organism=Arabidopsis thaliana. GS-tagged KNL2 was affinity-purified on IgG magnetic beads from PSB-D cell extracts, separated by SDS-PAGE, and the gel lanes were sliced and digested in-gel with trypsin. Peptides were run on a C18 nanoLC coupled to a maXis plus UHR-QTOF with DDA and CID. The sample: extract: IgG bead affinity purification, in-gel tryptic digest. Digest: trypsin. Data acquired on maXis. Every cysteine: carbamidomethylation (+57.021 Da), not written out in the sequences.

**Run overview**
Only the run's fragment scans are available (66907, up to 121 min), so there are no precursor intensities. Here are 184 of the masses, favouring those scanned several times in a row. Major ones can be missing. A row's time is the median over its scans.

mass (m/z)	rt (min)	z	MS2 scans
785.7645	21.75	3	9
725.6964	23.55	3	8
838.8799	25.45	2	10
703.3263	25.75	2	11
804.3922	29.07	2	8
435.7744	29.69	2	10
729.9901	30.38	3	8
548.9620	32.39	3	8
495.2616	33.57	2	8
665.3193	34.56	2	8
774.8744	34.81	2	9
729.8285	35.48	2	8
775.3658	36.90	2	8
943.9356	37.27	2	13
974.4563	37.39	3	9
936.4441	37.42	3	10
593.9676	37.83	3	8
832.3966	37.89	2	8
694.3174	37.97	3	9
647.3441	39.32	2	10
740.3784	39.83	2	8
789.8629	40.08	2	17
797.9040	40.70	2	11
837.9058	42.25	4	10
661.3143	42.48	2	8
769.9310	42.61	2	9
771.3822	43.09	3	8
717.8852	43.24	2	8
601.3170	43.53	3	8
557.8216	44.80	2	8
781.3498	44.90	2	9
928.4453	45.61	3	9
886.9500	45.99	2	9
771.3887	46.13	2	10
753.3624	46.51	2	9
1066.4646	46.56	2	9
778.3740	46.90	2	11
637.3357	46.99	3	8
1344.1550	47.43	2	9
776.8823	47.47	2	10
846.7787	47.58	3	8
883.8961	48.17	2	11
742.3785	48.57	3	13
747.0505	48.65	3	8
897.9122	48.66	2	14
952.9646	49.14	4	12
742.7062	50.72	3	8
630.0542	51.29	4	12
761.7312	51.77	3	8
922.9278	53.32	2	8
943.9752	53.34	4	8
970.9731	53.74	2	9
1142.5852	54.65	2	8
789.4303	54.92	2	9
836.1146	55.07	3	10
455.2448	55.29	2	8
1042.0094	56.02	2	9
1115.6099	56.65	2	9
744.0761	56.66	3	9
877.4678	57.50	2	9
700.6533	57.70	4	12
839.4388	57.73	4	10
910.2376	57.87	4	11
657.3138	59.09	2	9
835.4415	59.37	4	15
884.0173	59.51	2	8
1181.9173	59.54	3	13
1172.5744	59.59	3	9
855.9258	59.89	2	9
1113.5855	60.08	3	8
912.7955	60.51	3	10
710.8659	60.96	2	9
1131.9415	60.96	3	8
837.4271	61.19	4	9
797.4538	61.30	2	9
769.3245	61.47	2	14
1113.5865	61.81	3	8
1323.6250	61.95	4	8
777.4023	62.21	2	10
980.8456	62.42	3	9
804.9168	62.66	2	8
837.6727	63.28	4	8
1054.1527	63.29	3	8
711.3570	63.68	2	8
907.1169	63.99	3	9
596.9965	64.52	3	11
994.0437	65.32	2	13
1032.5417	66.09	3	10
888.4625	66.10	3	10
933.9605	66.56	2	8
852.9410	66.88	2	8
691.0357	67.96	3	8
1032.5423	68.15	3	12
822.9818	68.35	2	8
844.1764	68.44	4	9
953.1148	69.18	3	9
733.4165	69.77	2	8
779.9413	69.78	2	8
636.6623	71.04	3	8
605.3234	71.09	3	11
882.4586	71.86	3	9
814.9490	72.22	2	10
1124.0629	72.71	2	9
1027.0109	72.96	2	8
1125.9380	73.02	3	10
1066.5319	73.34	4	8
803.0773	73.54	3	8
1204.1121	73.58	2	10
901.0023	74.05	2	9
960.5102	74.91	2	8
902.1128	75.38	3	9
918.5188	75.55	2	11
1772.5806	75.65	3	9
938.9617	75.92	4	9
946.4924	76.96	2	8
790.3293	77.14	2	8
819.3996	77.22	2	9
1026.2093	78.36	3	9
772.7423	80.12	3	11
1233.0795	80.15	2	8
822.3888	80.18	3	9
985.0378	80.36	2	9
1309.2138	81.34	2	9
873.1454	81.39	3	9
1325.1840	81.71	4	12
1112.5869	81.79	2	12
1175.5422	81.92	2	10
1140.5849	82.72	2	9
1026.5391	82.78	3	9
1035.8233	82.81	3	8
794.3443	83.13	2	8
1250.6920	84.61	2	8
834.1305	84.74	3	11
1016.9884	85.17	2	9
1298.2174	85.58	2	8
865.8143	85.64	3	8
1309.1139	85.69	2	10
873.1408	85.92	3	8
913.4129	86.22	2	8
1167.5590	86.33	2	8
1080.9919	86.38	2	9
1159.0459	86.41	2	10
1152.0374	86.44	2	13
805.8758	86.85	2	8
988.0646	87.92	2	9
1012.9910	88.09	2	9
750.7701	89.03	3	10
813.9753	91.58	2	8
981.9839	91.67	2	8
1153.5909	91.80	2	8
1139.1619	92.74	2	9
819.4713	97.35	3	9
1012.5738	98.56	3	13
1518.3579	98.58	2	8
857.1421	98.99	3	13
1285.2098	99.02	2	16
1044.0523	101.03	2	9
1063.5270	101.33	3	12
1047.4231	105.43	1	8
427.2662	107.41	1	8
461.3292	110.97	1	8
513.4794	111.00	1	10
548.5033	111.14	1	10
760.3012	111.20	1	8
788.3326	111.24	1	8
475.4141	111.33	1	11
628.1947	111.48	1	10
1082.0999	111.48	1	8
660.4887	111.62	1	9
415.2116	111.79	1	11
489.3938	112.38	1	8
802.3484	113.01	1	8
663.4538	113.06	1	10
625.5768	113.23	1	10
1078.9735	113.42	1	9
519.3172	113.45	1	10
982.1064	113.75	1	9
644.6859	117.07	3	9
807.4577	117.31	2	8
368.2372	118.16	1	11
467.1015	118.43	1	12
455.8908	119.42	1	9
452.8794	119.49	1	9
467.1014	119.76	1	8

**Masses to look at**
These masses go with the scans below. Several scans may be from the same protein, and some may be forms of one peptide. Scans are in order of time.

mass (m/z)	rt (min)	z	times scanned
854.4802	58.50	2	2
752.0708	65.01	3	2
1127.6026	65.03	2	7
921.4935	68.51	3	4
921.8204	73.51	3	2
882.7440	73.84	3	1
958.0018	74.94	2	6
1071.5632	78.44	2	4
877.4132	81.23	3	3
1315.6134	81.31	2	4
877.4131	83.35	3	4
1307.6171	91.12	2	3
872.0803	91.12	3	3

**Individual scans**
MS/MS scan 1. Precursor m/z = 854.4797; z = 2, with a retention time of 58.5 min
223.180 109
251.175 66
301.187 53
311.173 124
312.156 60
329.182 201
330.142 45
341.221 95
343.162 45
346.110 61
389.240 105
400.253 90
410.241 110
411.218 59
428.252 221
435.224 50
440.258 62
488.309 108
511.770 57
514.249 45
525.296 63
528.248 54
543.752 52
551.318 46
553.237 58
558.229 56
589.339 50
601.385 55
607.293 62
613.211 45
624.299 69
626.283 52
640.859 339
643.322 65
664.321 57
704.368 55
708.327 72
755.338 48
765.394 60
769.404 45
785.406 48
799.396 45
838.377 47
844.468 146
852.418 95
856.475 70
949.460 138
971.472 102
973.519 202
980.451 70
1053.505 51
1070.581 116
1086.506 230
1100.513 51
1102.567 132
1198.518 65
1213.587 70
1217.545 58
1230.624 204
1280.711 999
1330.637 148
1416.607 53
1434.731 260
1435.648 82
Peak labels: 440.26: y4 | 1070.58: y10 | 1280.71: y12 +PL | 640.86: y12²⁺ | 329.18: b3 +QSL | 428.25: b4 +V | 525.30: b5 +P | 311.17: b3-H2O | 312.16: b3-NH3 | 410.24: b4-H2O | 411.22: b4-NH3 | 301.19: a3 | 400.25: a4
Sequence: QSLVPLGFLNQAPAPR, likely, 75%; something else, unlikely, 25%

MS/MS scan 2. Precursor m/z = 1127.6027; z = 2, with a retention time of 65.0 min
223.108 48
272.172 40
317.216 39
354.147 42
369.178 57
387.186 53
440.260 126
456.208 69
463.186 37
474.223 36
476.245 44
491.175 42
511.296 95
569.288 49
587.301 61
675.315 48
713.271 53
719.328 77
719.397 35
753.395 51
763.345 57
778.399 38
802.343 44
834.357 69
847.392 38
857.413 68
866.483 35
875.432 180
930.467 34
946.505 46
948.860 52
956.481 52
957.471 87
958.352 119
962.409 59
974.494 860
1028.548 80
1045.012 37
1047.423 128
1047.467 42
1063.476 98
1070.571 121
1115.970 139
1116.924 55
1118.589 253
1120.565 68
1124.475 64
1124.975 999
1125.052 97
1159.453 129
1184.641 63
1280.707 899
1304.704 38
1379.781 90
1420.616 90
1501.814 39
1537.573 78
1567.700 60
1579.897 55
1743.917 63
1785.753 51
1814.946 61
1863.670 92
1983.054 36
Peak labels: 272.17: y2 +PR | 440.26: y4 +PA | 511.30: y5 +A | 753.40: y7 +NQ | 866.48: y8 +L | 1070.57: y10 +GF | 1280.71: y12 +PL | 1379.78: y13 +V | 1579.90: y15 +SL | 1028.55: y19²⁺ | 675.32: b6 | 875.43: b8 +SL | 974.49: b9 +V | 1184.64: b11 +PL | 1501.81: b14 +GFL | 1743.92: b16 +NQ | 1814.95: b17 +A | 1983.05: b19 +PA | 857.41: b8-H2O | 956.48: b9-H2O | 957.47: b9-NH3 | 946.51: a9 | 1118.59: parent-H2O²⁺
Sequence: TPSFNQSLVPLGFLNQAPAPR, probable, 95%

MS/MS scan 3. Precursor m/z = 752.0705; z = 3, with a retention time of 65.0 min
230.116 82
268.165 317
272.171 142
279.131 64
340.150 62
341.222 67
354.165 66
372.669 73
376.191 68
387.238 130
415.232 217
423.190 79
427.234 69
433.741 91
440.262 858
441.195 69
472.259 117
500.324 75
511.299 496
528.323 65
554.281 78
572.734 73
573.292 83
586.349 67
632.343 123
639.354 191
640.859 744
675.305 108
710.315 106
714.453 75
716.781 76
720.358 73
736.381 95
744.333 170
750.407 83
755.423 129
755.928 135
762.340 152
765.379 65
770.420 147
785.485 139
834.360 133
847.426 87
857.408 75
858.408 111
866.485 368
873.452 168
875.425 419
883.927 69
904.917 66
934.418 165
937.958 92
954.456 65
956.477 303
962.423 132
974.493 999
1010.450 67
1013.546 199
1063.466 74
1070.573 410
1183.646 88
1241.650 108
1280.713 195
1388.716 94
The same neutral mass as scan 2, at another charge and at about the same time. The peaks in common include scan 2's b8, b9, y2, y4, y5, y8, y10 and y12.
Peak labels: 272.17: y2 +PR | 440.26: y4 +PA | 511.30: y5 +A | 639.35: y6 +Q | 866.49: y8 +LN | 433.74: y8²⁺ | 1013.55: y9 +F | 1070.57: y10 +G | 1183.65: y11 +L | 1280.71: y12 +P | 640.86: y12²⁺ | 675.31: b6 | 762.34: b7 +S | 875.43: b8 +L | 974.49: b9 +V | 1241.65: b12 +PLG | 1388.72: b13 +F | 736.38: y7-NH3 | 632.34: y12-NH3²⁺ | 744.33: b7-H2O | 857.41: b8-H2O | 858.41: b8-NH3 | 956.48: b9-H2O | 847.43: a8 | 268.17: int(PLG) | 415.23: int(PLGF)
Sequence: TPSFNQSLVPLGFLNQAPAPR, confident, 99%

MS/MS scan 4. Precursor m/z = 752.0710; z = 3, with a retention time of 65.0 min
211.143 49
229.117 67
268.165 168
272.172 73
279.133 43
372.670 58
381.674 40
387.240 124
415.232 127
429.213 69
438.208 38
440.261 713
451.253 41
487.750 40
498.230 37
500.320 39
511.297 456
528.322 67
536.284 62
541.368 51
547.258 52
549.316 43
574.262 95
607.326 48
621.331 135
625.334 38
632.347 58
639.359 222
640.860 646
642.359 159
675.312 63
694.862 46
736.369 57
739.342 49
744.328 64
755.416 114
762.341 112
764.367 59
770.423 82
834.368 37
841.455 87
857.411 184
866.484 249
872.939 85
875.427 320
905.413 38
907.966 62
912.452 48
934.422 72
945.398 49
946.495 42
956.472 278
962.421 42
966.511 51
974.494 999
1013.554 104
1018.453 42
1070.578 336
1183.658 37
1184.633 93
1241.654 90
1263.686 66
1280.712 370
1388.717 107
Same neutral mass as scan 2, at another charge and at about the same time. Shared peaks include scan 2's b9, b11, y2, y4, y5, y8, y10 and y12.
Peak labels: 272.17: y2 +PR | 440.26: y4 +PA | 511.30: y5 +A | 639.36: y6 +Q | 866.48: y8 +LN | 1013.55: y9 +F | 1070.58: y10 +G | 1183.66: y11 +L | 1280.71: y12 +P | 640.86: y12²⁺ | 675.31: b6 | 762.34: b7 +S | 875.43: b8 +L | 974.49: b9 +V | 1184.63: b11 +PL | 1241.65: b12 +G | 1388.72: b13 +F | 736.37: y7-NH3 | 1263.69: y12-NH3 | 632.35: y12-NH3²⁺ | 744.33: b7-H2O | 857.41: b8-H2O | 946.50: a9 | 211.14: int(PL) | 268.17: int(PLG) | 415.23: int(PLGF) | 528.32: int(PLGFL) | 574.26: int(PSFNQ) | 642.36: int(PLGFLN)
Sequence: TPSFNQSLVPLGFLNQAPAPR, confident, 98%

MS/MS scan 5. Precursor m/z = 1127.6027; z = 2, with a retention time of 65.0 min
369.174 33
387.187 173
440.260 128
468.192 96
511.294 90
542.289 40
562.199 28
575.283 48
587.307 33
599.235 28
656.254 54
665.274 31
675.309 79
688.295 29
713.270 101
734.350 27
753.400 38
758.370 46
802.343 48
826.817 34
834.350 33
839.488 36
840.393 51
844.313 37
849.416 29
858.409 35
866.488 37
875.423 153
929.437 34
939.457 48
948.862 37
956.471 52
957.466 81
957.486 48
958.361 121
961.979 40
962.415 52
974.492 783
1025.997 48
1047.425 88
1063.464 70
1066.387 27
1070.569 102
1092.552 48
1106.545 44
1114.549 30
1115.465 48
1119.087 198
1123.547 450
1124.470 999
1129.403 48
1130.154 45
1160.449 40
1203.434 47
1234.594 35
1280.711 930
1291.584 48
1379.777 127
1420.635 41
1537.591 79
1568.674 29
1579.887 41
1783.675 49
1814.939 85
Same precursor as scan 2 and at about the same time. Shared peaks include that scan's y4, y5, y7, y8, y10, y12, y13 and y15.
Peak labels: 440.26: y4 | 511.29: y5 +A | 753.40: y7 +NQ | 866.49: y8 +L | 1070.57: y10 +GF | 1280.71: y12 +PL | 1379.78: y13 +V | 1579.89: y15 +SL | 675.31: b6 | 875.42: b8 +SL | 974.49: b9 +V | 1814.94: b17 | 858.41: b8-NH3 | 956.47: b9-H2O | 957.47: b9-NH3 | 1119.09: parent-NH3²⁺
Sequence: TPSFNQSLVPLGFLNQAPAPR, probable, 90%

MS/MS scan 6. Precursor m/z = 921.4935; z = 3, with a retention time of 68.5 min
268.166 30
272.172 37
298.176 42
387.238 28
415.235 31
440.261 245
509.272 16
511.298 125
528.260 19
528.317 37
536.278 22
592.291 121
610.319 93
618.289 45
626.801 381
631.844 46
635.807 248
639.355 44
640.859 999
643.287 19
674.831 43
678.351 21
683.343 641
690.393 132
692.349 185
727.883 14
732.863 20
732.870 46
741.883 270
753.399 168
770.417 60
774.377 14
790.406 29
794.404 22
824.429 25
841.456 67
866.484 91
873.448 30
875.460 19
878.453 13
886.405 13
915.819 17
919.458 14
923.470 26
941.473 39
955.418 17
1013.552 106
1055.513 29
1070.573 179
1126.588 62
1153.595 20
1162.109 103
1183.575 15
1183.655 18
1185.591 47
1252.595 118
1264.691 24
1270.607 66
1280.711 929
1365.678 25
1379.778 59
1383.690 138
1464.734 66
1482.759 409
Against scan 4, this peptide measures about 508.27 Da heavier. Shared peaks include scan 4's y5, y6, y8, y9, y10, y11, y12 and y12²⁺. Shifted by that mass: that scan's b6 to 1183.58 (b11 here), b7 to 1270.61 (b12 here), b8 to 1383.69 (b13 here), b9 to 1482.76 (b14 here).
Peak labels: 272.17: y2 +PR | 440.26: y4 +PA | 511.30: y5 +A | 639.36: y6 +Q | 753.40: y7 +N | 866.48: y8 +L | 1013.55: y9 +F | 1070.57: y10 +G | 1183.66: y11 +L | 1280.71: y12 +P | 640.86: y12²⁺ | 1379.78: y13 +V | 690.39: y13²⁺ | 298.18: b3 +SPI | 509.27: b5 +PN | 610.32: b6 +T | 794.40: b8 +PS | 941.47: b9 +F | 1055.51: b10 +N | 1183.58: b11 +Q | 1270.61: b12 +S | 1383.69: b13 +L | 1482.76: b14 +V | 923.47: b9-H2O | 1252.60: b12-H2O | 1365.68: b13-H2O | 915.82: parent-NH3³⁺ | 268.17: int(PLG) | 415.24: int(PLGF) | 528.32: int(PLGFL)
Sequence: SPIPNTPSFNQSLVPLGFLNQAPAPR, probable, 90%; PSIPNTPSFNQSLVPLGFLNQAPAPR, unlikely, 10%
Two adjacent residues could be the other way round.

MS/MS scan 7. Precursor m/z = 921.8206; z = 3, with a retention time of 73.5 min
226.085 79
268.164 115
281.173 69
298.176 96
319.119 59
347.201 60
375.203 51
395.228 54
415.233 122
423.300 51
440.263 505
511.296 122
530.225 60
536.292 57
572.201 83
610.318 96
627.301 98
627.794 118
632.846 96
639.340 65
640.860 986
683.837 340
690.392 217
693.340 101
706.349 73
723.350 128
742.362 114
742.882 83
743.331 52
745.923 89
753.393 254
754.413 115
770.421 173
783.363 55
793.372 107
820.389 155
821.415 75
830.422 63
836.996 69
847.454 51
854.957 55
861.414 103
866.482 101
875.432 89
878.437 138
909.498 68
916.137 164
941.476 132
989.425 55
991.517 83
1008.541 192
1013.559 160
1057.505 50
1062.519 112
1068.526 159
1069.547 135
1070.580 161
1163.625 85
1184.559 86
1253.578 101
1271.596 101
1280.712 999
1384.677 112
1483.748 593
Against scan 6, this peptide measures about 0.98 Da heavier. Recurring here: that scan's y5, y7, y8, y9, y10, y12, y12²⁺ and y13²⁺. Moved by the same mass: scan 6's b11 to 1184.56, b12 to 1271.60, b13 to 1384.68, b14 to 1483.75.
Peak labels: 440.26: y4 | 511.30: y5 +A | 753.39: y7 +NQ | 866.48: y8 +L | 1013.56: y9 +F | 1070.58: y10 +G | 1280.71: y12 +PL | 640.86: y12²⁺ | 690.39: y13²⁺ +V | 298.18: b3 +SPI | 395.23: b4 +P | 610.32: b6 +NT | 941.48: b9 +PSF | 1184.56: b11 +N[+0.9840]Q | 1271.60: b12 +S | 1384.68: b13 +L | 1483.75: b14 +V | 1253.58: b12-H2O | 916.14: parent-NH3³⁺ | 268.16: int(PLG) | 375.20: int(FLN) | 415.23: int(PLGF) | 423.30: int(LVPL)
Sequence: SPIPNTPSFN[+0.9840]QSLVPLGFLNQAPAPR, probable, 85%; SPIPNTPSFNQ[+0.9840]SLVPLGFLNQAPAPR, unlikely, 15%
Same sequence; the site is what is uncertain.

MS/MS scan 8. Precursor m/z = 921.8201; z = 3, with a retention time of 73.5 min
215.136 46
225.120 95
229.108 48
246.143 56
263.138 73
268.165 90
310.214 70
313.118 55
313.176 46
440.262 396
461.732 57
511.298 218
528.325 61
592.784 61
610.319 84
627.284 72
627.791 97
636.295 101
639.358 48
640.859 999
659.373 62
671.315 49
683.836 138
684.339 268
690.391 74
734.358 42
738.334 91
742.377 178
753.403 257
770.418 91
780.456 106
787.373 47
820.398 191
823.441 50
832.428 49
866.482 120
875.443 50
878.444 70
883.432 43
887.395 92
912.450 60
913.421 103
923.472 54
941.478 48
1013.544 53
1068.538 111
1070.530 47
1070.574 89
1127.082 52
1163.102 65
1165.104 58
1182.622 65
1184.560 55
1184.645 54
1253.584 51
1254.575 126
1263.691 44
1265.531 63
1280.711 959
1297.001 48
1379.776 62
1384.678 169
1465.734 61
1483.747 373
The same precursor as scan 7 and at about the same time. Shared peaks include scan 7's y5, y7, y8, y9, y10, y12, y12²⁺ and y13²⁺.
Peak labels: 440.26: y4 | 511.30: y5 +A | 639.36: y6 +Q | 753.40: y7 +N | 866.48: y8 +L | 1013.54: y9 +F | 1070.57: y10 +G | 1280.71: y12 +PL | 640.86: y12²⁺ | 1379.78: y13 +V | 690.39: y13²⁺ | 610.32: b6 | 941.48: b9 +PSF | 1184.56: b11 +N[+0.9840]Q | 1384.68: b13 +SL | 1483.75: b14 +V | 1263.69: y12-NH3 | 923.47: b9-H2O | 1253.58: b12-H2O | 1254.58: b12-NH3 | 1465.73: b14-H2O | 268.17: int(PLG) | 310.21: int(LVP)
Sequence: SPIPNTPSFN[+0.9840]QSLVPLGFLNQAPAPR, likely, 75%; SPIPNTPSFNQ[+0.9840]SLVPLGFLNQAPAPR, unlikely, 10%; something else, unlikely, 15%
Same sequence; the site is what is uncertain.

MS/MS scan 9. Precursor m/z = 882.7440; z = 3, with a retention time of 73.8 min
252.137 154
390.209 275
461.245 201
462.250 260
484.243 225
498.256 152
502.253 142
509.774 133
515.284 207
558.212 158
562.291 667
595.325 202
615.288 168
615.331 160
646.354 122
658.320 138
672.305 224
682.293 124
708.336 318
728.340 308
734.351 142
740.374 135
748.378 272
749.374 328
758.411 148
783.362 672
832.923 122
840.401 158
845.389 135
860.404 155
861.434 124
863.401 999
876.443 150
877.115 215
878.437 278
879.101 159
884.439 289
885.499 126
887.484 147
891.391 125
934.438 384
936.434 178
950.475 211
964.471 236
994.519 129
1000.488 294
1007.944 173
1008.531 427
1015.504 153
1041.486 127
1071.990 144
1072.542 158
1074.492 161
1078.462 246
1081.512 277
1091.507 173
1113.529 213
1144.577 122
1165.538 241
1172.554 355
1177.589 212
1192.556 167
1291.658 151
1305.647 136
Peak labels: 390.21: y3 +SQR | 461.25: y4 +A | 562.29: y5 +T | 748.38: y6 +W | 863.40: y7 +D | 934.44: y8 +A | 1081.51: y9 +F | 728.34: y12²⁺ +LNM[+15.9949] | 502.25: b5 | 615.33: b6 +L | 1078.46: b10 | 845.39: y7-H2O | 1007.94: y17-NH3²⁺ | 484.24: b5-H2O
Sequence: ALSETLDM[+15.9949]NSLLNM[+15.9949]FADWTASQR, confident, 99%

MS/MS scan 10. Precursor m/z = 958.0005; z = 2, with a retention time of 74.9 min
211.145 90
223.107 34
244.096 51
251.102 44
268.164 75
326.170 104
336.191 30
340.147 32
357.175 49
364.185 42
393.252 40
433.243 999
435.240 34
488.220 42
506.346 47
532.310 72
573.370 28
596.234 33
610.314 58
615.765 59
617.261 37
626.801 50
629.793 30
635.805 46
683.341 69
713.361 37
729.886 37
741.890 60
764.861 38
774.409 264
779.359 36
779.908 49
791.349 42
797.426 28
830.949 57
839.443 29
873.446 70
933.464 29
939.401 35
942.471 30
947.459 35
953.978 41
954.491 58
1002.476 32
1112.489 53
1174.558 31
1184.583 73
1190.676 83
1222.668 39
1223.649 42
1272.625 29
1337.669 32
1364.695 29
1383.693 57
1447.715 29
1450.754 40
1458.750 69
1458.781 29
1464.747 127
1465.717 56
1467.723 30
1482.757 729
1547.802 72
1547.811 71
Against scan 6, this peptide measures about 847.47 Da lighter. The peaks in common include scan 6's b6, b13 and b14. Shifted by that mass: that scan's y10 to 223.11 (y2 here), y11 to 336.19 (y3 here), y12 to 433.24 (y4 here), y13 to 532.31 (y5 here).
Peak labels: 223.11: y2 +GF | 336.19: y3 +L | 433.24: y4 +P | 532.31: y5 +V | 610.31: b6 | 1383.69: b13 | 1482.76: b14 +V | 1464.75: b14-H2O | 1465.72: b14-NH3 | 211.15: int(PI) | 268.16: int(PLG)
Sequence: SPIPNTPSFNQSLVPLGF, probable, 90%

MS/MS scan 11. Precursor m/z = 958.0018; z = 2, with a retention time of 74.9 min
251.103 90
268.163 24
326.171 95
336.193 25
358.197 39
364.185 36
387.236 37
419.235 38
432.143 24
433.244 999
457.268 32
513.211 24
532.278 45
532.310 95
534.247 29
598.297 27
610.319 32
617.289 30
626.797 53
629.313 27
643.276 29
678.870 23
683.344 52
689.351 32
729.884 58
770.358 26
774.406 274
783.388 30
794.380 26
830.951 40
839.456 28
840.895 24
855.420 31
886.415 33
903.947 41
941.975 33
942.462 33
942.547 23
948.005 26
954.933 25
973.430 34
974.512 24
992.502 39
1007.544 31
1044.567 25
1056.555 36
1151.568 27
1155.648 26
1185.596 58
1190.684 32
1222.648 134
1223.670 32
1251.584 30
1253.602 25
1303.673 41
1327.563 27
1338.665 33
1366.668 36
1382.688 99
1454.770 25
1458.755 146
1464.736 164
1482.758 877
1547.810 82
Same precursor as scan 10 and at about the same time. Recurring here: that scan's b6, b14, y3, y4 and y5.
Peak labels: 336.19: y3 +LGF | 433.24: y4 +P | 532.31: y5 +V | 974.51: y9 | 610.32: b6 | 1482.76: b14 | 689.35: b7-H2O | 1366.67: b13-NH3 | 1464.74: b14-H2O | 1454.77: a14 | 268.16: int(PLG)
Sequence: SPIPNTPSFNQSLVPLGF, likely, 65%; something else, unlikely, 35%

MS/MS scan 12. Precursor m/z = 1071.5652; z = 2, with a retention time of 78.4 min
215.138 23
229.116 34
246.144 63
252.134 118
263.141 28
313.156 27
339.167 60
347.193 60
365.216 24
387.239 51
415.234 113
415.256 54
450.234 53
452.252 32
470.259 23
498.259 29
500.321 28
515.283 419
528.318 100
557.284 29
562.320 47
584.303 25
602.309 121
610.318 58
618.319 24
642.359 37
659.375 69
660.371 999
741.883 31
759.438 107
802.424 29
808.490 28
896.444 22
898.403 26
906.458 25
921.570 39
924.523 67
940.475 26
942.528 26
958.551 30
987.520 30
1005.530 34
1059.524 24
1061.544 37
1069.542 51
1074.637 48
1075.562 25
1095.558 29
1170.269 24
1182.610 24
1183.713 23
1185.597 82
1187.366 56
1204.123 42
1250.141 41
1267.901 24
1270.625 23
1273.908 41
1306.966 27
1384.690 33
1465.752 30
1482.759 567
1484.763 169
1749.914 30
Compared with scan 10, this peptide measures about 227.13 Da heavier. Shared peaks include scan 10's b6 and b14. Shifted by that mass: that scan's y2 to 450.23 (y4 here), y4 to 660.37 (y6 here), y5 to 759.44 (y7 here).
Peak labels: 246.14: y2 +LN | 450.23: y4 +GF | 660.37: y6 +PL | 759.44: y7 +V | 610.32: b6 | 1482.76: b14 | 1749.91: b17 +PLG | 229.12: y2-NH3 | 942.53: y9-NH3 | 415.23: int(PLGF) | 528.32: int(PLGFL)
Sequence: SPIPNTPSFNQSLVPLGFLN, probable, 90%

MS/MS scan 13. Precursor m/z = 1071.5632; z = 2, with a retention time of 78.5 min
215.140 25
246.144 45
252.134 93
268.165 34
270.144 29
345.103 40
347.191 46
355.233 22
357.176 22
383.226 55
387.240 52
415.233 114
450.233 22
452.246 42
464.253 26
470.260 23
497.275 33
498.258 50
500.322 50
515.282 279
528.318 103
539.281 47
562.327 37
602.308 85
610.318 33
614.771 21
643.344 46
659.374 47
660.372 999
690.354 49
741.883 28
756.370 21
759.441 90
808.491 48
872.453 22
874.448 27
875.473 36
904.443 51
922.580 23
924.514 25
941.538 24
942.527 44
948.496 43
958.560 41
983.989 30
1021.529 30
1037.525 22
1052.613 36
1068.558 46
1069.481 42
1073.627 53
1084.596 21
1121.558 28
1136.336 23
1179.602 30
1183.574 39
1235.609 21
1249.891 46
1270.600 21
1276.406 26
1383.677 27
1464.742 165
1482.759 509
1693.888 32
The same precursor as scan 12 and at about the same time. Recurring here: that scan's b6, b14, y2, y4, y6 and y7.
Peak labels: 246.14: y2 +LN | 450.23: y4 +GF | 660.37: y6 +PL | 759.44: y7 +V | 610.32: b6 | 1183.57: b11 | 1270.60: b12 +S | 1383.68: b13 +L | 1482.76: b14 +V | 643.34: y6-NH3 | 941.54: y9-H2O | 942.53: y9-NH3 | 690.35: b7-NH3 | 1464.74: b14-H2O | 268.17: int(PLG) | 415.23: int(PLGF) | 528.32: int(PLGFL)
Sequence: SPIPNTPSFNQSLVPLGFLN, probable, 90%

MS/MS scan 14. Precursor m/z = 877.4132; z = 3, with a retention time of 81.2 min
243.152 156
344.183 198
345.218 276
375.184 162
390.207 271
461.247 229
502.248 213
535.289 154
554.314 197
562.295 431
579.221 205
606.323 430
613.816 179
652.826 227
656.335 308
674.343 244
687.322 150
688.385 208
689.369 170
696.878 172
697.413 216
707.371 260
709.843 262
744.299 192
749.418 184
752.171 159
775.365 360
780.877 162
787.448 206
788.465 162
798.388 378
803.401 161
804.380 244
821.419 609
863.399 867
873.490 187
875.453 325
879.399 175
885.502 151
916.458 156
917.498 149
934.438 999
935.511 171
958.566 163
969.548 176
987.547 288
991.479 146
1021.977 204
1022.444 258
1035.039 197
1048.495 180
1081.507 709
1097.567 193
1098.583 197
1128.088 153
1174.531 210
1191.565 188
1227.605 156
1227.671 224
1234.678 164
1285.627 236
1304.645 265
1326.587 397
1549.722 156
Compared with scan 9, this peptide measures about 15.99 Da lighter. Recurring here: that scan's b5, y3, y4, y5, y7, y8 and y9.
Peak labels: 390.21: y3 +SQR | 461.25: y4 +A | 562.30: y5 +T | 863.40: y7 +DW | 934.44: y8 +A | 1081.51: y9 +F | 1326.59: y11 +NM | 502.25: b5 | 1191.57: b11 | 1304.65: b12 +L | 1549.72: b14 +NM | 1174.53: b11-NH3 | 344.18: int(ETL)
Sequence: ALSETLDM[+15.9949]NSLLNMFADWTASQR, probable, 90%

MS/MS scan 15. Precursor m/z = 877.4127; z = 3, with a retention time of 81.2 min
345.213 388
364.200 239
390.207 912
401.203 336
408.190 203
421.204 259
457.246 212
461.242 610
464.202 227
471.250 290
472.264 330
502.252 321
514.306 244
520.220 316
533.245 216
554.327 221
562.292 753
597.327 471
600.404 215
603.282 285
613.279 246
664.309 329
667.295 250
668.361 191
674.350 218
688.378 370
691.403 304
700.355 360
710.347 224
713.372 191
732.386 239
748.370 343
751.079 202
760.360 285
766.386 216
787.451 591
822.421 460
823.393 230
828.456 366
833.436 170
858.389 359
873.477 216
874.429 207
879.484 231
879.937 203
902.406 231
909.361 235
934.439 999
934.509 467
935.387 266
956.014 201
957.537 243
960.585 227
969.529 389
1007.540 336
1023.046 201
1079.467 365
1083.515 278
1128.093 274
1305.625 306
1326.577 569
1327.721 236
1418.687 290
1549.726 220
The same precursor as scan 14 and at about the same time. Recurring here: that scan's b5, b14, y3, y4, y5, y8 and y11.
Peak labels: 390.21: y3 +SQR | 461.24: y4 +A | 562.29: y5 +T | 748.37: y6 +W | 934.44: y8 +AD | 1326.58: y11 +NMF | 401.20: b4 | 502.25: b5 +T | 1418.69: b13 | 1549.73: b14 +M | 597.33: b6-H2O | 520.22: int(FADW)
Sequence: ALSETLDM[+15.9949]NSLLNMFADWTASQR, probable, 85%; something else, unlikely, 15%

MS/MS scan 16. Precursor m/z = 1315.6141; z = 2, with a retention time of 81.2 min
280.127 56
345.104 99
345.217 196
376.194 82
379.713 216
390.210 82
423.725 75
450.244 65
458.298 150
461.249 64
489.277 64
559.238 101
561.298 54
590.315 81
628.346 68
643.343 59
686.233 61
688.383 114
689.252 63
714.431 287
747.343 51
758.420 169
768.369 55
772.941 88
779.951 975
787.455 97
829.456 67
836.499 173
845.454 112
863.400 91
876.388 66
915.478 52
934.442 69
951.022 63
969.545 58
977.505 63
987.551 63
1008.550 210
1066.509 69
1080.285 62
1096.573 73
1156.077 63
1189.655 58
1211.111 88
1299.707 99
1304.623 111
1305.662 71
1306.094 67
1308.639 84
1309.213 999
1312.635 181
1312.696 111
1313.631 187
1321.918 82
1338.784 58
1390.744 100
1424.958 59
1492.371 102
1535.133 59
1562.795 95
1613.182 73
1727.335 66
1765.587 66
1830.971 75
Peak labels: 390.21: y3 +SQR | 461.25: y4 +A | 863.40: y7 +DWT | 934.44: y8 +A | 1304.62: b12 | 768.37: y13-NH3²⁺
Sequence: ALSETLDM[+15.9949]NSLLNMFADWTASQR, possible, 40%; ALSETLDMNSLLNM[+15.9949]FADWTASQR, unlikely, 20%; something else, possible, 40%
Same sequence; the site is what is uncertain.

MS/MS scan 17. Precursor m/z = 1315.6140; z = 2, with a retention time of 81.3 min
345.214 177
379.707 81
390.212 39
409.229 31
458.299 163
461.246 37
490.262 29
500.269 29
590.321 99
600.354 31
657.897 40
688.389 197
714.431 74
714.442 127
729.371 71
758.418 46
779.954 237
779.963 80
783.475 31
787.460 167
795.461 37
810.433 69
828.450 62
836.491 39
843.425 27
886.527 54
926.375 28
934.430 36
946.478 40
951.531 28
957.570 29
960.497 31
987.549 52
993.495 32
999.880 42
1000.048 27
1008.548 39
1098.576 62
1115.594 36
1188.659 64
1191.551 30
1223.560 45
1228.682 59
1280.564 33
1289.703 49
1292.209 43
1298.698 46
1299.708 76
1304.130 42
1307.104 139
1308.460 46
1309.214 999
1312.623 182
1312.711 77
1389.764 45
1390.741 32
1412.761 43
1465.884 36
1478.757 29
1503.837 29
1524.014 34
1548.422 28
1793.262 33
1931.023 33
The same neutral mass as scan 15, at another charge and at about the same time. Recurring here: that scan's y3, y4 and y8.
Peak labels: 390.21: y3 +SQR | 461.25: y4 +A | 934.43: y8 | 1223.56: y21²⁺ | 1191.55: b11 | 1307.10: parent-NH3²⁺
Sequence: ALSETLDM[+15.9949]NSLLNMFADWTASQR, possible, 55%; something else, possible, 45%

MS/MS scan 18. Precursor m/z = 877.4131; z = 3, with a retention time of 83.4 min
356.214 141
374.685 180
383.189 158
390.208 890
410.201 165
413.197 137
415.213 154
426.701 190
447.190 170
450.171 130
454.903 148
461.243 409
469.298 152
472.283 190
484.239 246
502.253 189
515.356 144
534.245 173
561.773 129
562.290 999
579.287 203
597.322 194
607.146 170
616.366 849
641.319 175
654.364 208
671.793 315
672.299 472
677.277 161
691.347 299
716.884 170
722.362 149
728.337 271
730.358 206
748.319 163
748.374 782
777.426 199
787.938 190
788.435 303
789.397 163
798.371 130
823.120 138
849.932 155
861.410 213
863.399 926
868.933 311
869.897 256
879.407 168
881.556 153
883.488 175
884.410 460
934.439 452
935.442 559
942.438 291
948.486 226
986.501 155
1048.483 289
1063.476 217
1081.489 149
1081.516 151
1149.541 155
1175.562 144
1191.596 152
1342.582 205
Same precursor as scan 14, but 2 min later. A modification may sit on another residue here, which would move the fragments between the two sites. Recurring here: scan 14's b5, y3, y4, y5, y7, y8 and y9.
Peak labels: 390.21: y3 +SQR | 461.24: y4 +A | 562.29: y5 +T | 748.37: y6 +W | 374.69: y6²⁺ | 863.40: y7 +D | 934.44: y8 +A | 1081.52: y9 +F | 1342.58: y11 +NM[+15.9949] | 671.79: y11²⁺ | 728.34: y12²⁺ +L | 502.25: b5 | 730.36: b7 +LD | 861.41: b8 +M | 1175.56: b11 +NSL | 1063.48: y9-H2O | 942.44: y16-NH3²⁺ | 383.19: b4-H2O | 484.24: b5-H2O | 597.32: b6-H2O | 672.30: y11²⁺ M+1
Sequence: ALSETLDMNSLLNM[+15.9949]FADWTASQR, confident, 99%

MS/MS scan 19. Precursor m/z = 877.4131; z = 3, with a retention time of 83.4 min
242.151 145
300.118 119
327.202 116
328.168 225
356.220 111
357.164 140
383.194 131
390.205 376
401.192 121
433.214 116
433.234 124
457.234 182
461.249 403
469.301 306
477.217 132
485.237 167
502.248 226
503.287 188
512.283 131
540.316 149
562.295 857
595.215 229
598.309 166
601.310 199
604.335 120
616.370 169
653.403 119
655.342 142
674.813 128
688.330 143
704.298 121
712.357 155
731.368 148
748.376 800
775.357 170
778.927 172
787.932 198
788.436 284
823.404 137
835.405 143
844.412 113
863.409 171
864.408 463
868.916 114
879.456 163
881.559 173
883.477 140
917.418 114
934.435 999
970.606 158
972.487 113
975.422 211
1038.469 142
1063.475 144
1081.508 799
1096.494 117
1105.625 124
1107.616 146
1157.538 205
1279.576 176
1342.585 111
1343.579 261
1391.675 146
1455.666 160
Same precursor as scan 18 and at about the same time. The peaks in common include that scan's y3, y4, y5, y6, y7, y8, y9 and y11.
Peak labels: 390.21: y3 +SQR | 461.25: y4 +A | 562.30: y5 +T | 748.38: y6 +W | 863.41: y7 +D | 934.44: y8 +A | 1081.51: y9 +F | 1342.59: y11 +NM[+15.9949] | 1455.67: y12 +L | 502.25: b5 | 917.42: y8-NH3 | 1063.48: y9-H2O | 1391.68: y12-CH4SO | 383.19: b4-H2O | 712.36: b7-H2O | 1157.54: b11-H2O
Sequence: ALSETLDMNSLLNM[+15.9949]FADWTASQR, probable, 90%

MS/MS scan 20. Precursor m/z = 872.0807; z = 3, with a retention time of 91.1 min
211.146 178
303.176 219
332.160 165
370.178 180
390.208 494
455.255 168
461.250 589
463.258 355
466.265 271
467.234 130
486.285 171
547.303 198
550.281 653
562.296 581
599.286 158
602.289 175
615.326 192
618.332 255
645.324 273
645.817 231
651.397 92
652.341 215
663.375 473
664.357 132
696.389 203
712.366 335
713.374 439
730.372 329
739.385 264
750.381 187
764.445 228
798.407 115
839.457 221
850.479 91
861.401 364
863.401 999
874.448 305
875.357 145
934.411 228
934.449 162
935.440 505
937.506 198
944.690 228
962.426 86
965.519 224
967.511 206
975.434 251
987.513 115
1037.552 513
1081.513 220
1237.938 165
Compared with scan 15, the neutral mass is about 16.00 Da lighter. Shared peaks include scan 15's y3, y4, y5 and y8.
Peak labels: 303.18: y2 +QR | 390.21: y3 +S | 461.25: y4 +A | 562.30: y5 +T | 863.40: y7 +DW | 934.45: y8 +A | 1081.51: y9 +F | 615.33: b6 | 730.37: b7 +D | 861.40: b8 +M | 975.43: b9 +N | 934.41: y16-NH3²⁺
Sequence: ALSETLDMNSLLNMFADWTASQR, confident, 99%

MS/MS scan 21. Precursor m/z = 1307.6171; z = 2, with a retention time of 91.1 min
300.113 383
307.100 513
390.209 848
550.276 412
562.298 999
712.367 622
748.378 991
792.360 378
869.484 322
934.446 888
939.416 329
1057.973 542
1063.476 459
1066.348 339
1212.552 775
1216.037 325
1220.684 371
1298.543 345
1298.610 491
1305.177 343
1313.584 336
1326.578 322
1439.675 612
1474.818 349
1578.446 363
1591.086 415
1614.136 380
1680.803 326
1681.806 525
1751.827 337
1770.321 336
The same neutral mass as scan 20, in a different charge state and at about the same time. Shared peaks include that scan's y3, y5 and y8.
Peak labels: 390.21: y3 +SQR | 562.30: y5 +TA | 748.38: y6 +W | 934.45: y8 +AD | 1212.55: y10 +MF | 1326.58: y11 +N | 1439.68: y12 +L | 1680.80: b15 | 1751.83: b16 +A | 1298.61: parent-H2O²⁺ | 1681.81: b15 M+1
Sequence: ALSETLDMNSLLNMFADWTASQR, probable, 90%

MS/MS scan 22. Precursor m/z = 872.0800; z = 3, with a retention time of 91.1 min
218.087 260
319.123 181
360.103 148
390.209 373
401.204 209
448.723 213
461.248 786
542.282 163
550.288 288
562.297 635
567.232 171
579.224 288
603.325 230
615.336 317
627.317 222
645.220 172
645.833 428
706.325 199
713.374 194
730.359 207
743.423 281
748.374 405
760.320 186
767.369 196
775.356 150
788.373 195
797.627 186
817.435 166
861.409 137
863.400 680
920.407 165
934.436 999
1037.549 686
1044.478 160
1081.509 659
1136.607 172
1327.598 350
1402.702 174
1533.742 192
The same neutral mass as scan 21, in a different charge state and at about the same time. Shared peaks include scan 21's y3, y5, y6 and y8.
Peak labels: 390.21: y3 +SQR | 461.25: y4 +A | 562.30: y5 +T | 748.37: y6 +W | 863.40: y7 +D | 934.44: y8 +A | 1081.51: y9 +F | 401.20: b4 | 615.34: b6 +TL | 730.36: b7 +D | 861.41: b8 +M | 1402.70: b13 | 1533.74: b14 +M | 1044.48: b10-H2O
Sequence: ALSETLDMNSLLNMFADWTASQR, confident, 99%

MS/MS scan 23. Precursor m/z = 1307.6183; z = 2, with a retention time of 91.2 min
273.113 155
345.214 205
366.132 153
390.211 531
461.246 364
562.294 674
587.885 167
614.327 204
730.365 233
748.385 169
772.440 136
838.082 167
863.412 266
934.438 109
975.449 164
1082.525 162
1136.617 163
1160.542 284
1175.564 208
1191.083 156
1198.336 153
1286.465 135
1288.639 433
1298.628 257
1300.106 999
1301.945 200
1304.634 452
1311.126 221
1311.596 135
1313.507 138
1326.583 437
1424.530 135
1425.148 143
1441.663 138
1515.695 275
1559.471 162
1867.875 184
Same neutral mass as scan 20, in a different charge state and at about the same time. Shared peaks include scan 20's b7, b9, y3, y4, y5, y7 and y8.
Peak labels: 390.21: y3 +SQR | 461.25: y4 +A | 562.29: y5 +T | 748.39: y6 +W | 863.41: y7 +D | 934.44: y8 +A | 1326.58: y11 +NMF | 730.37: b7 | 975.45: b9 +MN | 1175.56: b11 +SL | 1288.64: b12 +L | 1867.88: y16-NH3 | 1515.70: b14-H2O | 1298.63: parent-H2O²⁺
Sequence: ALSETLDMNSLLNMFADWTASQR, probable, 90%

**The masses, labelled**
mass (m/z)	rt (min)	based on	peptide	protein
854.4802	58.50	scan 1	QSLVPLGFLNQAPAPR (uncertain)	At1g26460, if the peptide is right
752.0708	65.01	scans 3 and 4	TPSFNQSLVPLGFLNQAPAPR	At1g26460
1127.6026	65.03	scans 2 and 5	TPSFNQSLVPLGFLNQAPAPR	At1g26460
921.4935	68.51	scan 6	SPIPNTPSFNQSLVPLGFLNQAPAPR	At1g26460
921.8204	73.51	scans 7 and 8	SPIPNTPSFN[+0.9840]QSLVPLGFLNQAPAPR (site uncertain)	At1g26460
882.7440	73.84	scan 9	ALSETLDM[+15.9949]NSLLNM[+15.9949]FADWTASQR	At1g26460
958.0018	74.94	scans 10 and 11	SPIPNTPSFNQSLVPLGF	At1g26460
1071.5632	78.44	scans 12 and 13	SPIPNTPSFNQSLVPLGFLN	At1g26460
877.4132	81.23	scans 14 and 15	ALSETLDM[+15.9949]NSLLNMFADWTASQR	At1g26460
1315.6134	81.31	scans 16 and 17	ALSETLDM[+15.9949]NSLLNMFADWTASQR (uncertain)	At1g26460, if the peptide is right
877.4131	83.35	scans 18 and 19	ALSETLDMNSLLNM[+15.9949]FADWTASQR	At1g26460
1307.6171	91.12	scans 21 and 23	ALSETLDMNSLLNMFADWTASQR	At1g26460
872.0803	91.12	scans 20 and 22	ALSETLDMNSLLNMFADWTASQR	At1g26460

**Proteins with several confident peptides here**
- Scans 2, 3, 4, 5, 6, 7, 8, 9, 10, 12, 13, 14, 15, 18, 19, 20, 21, 22 and 23: 5 peptides of Pentatricopeptide repeat-containing protein At1g26460, mitochondrial (At1g26460, Q9FZD1). These scans cover residues 79-104 and 107-129 of its 630 residues. Scans 1, 11, 16 and 17 may belong here too.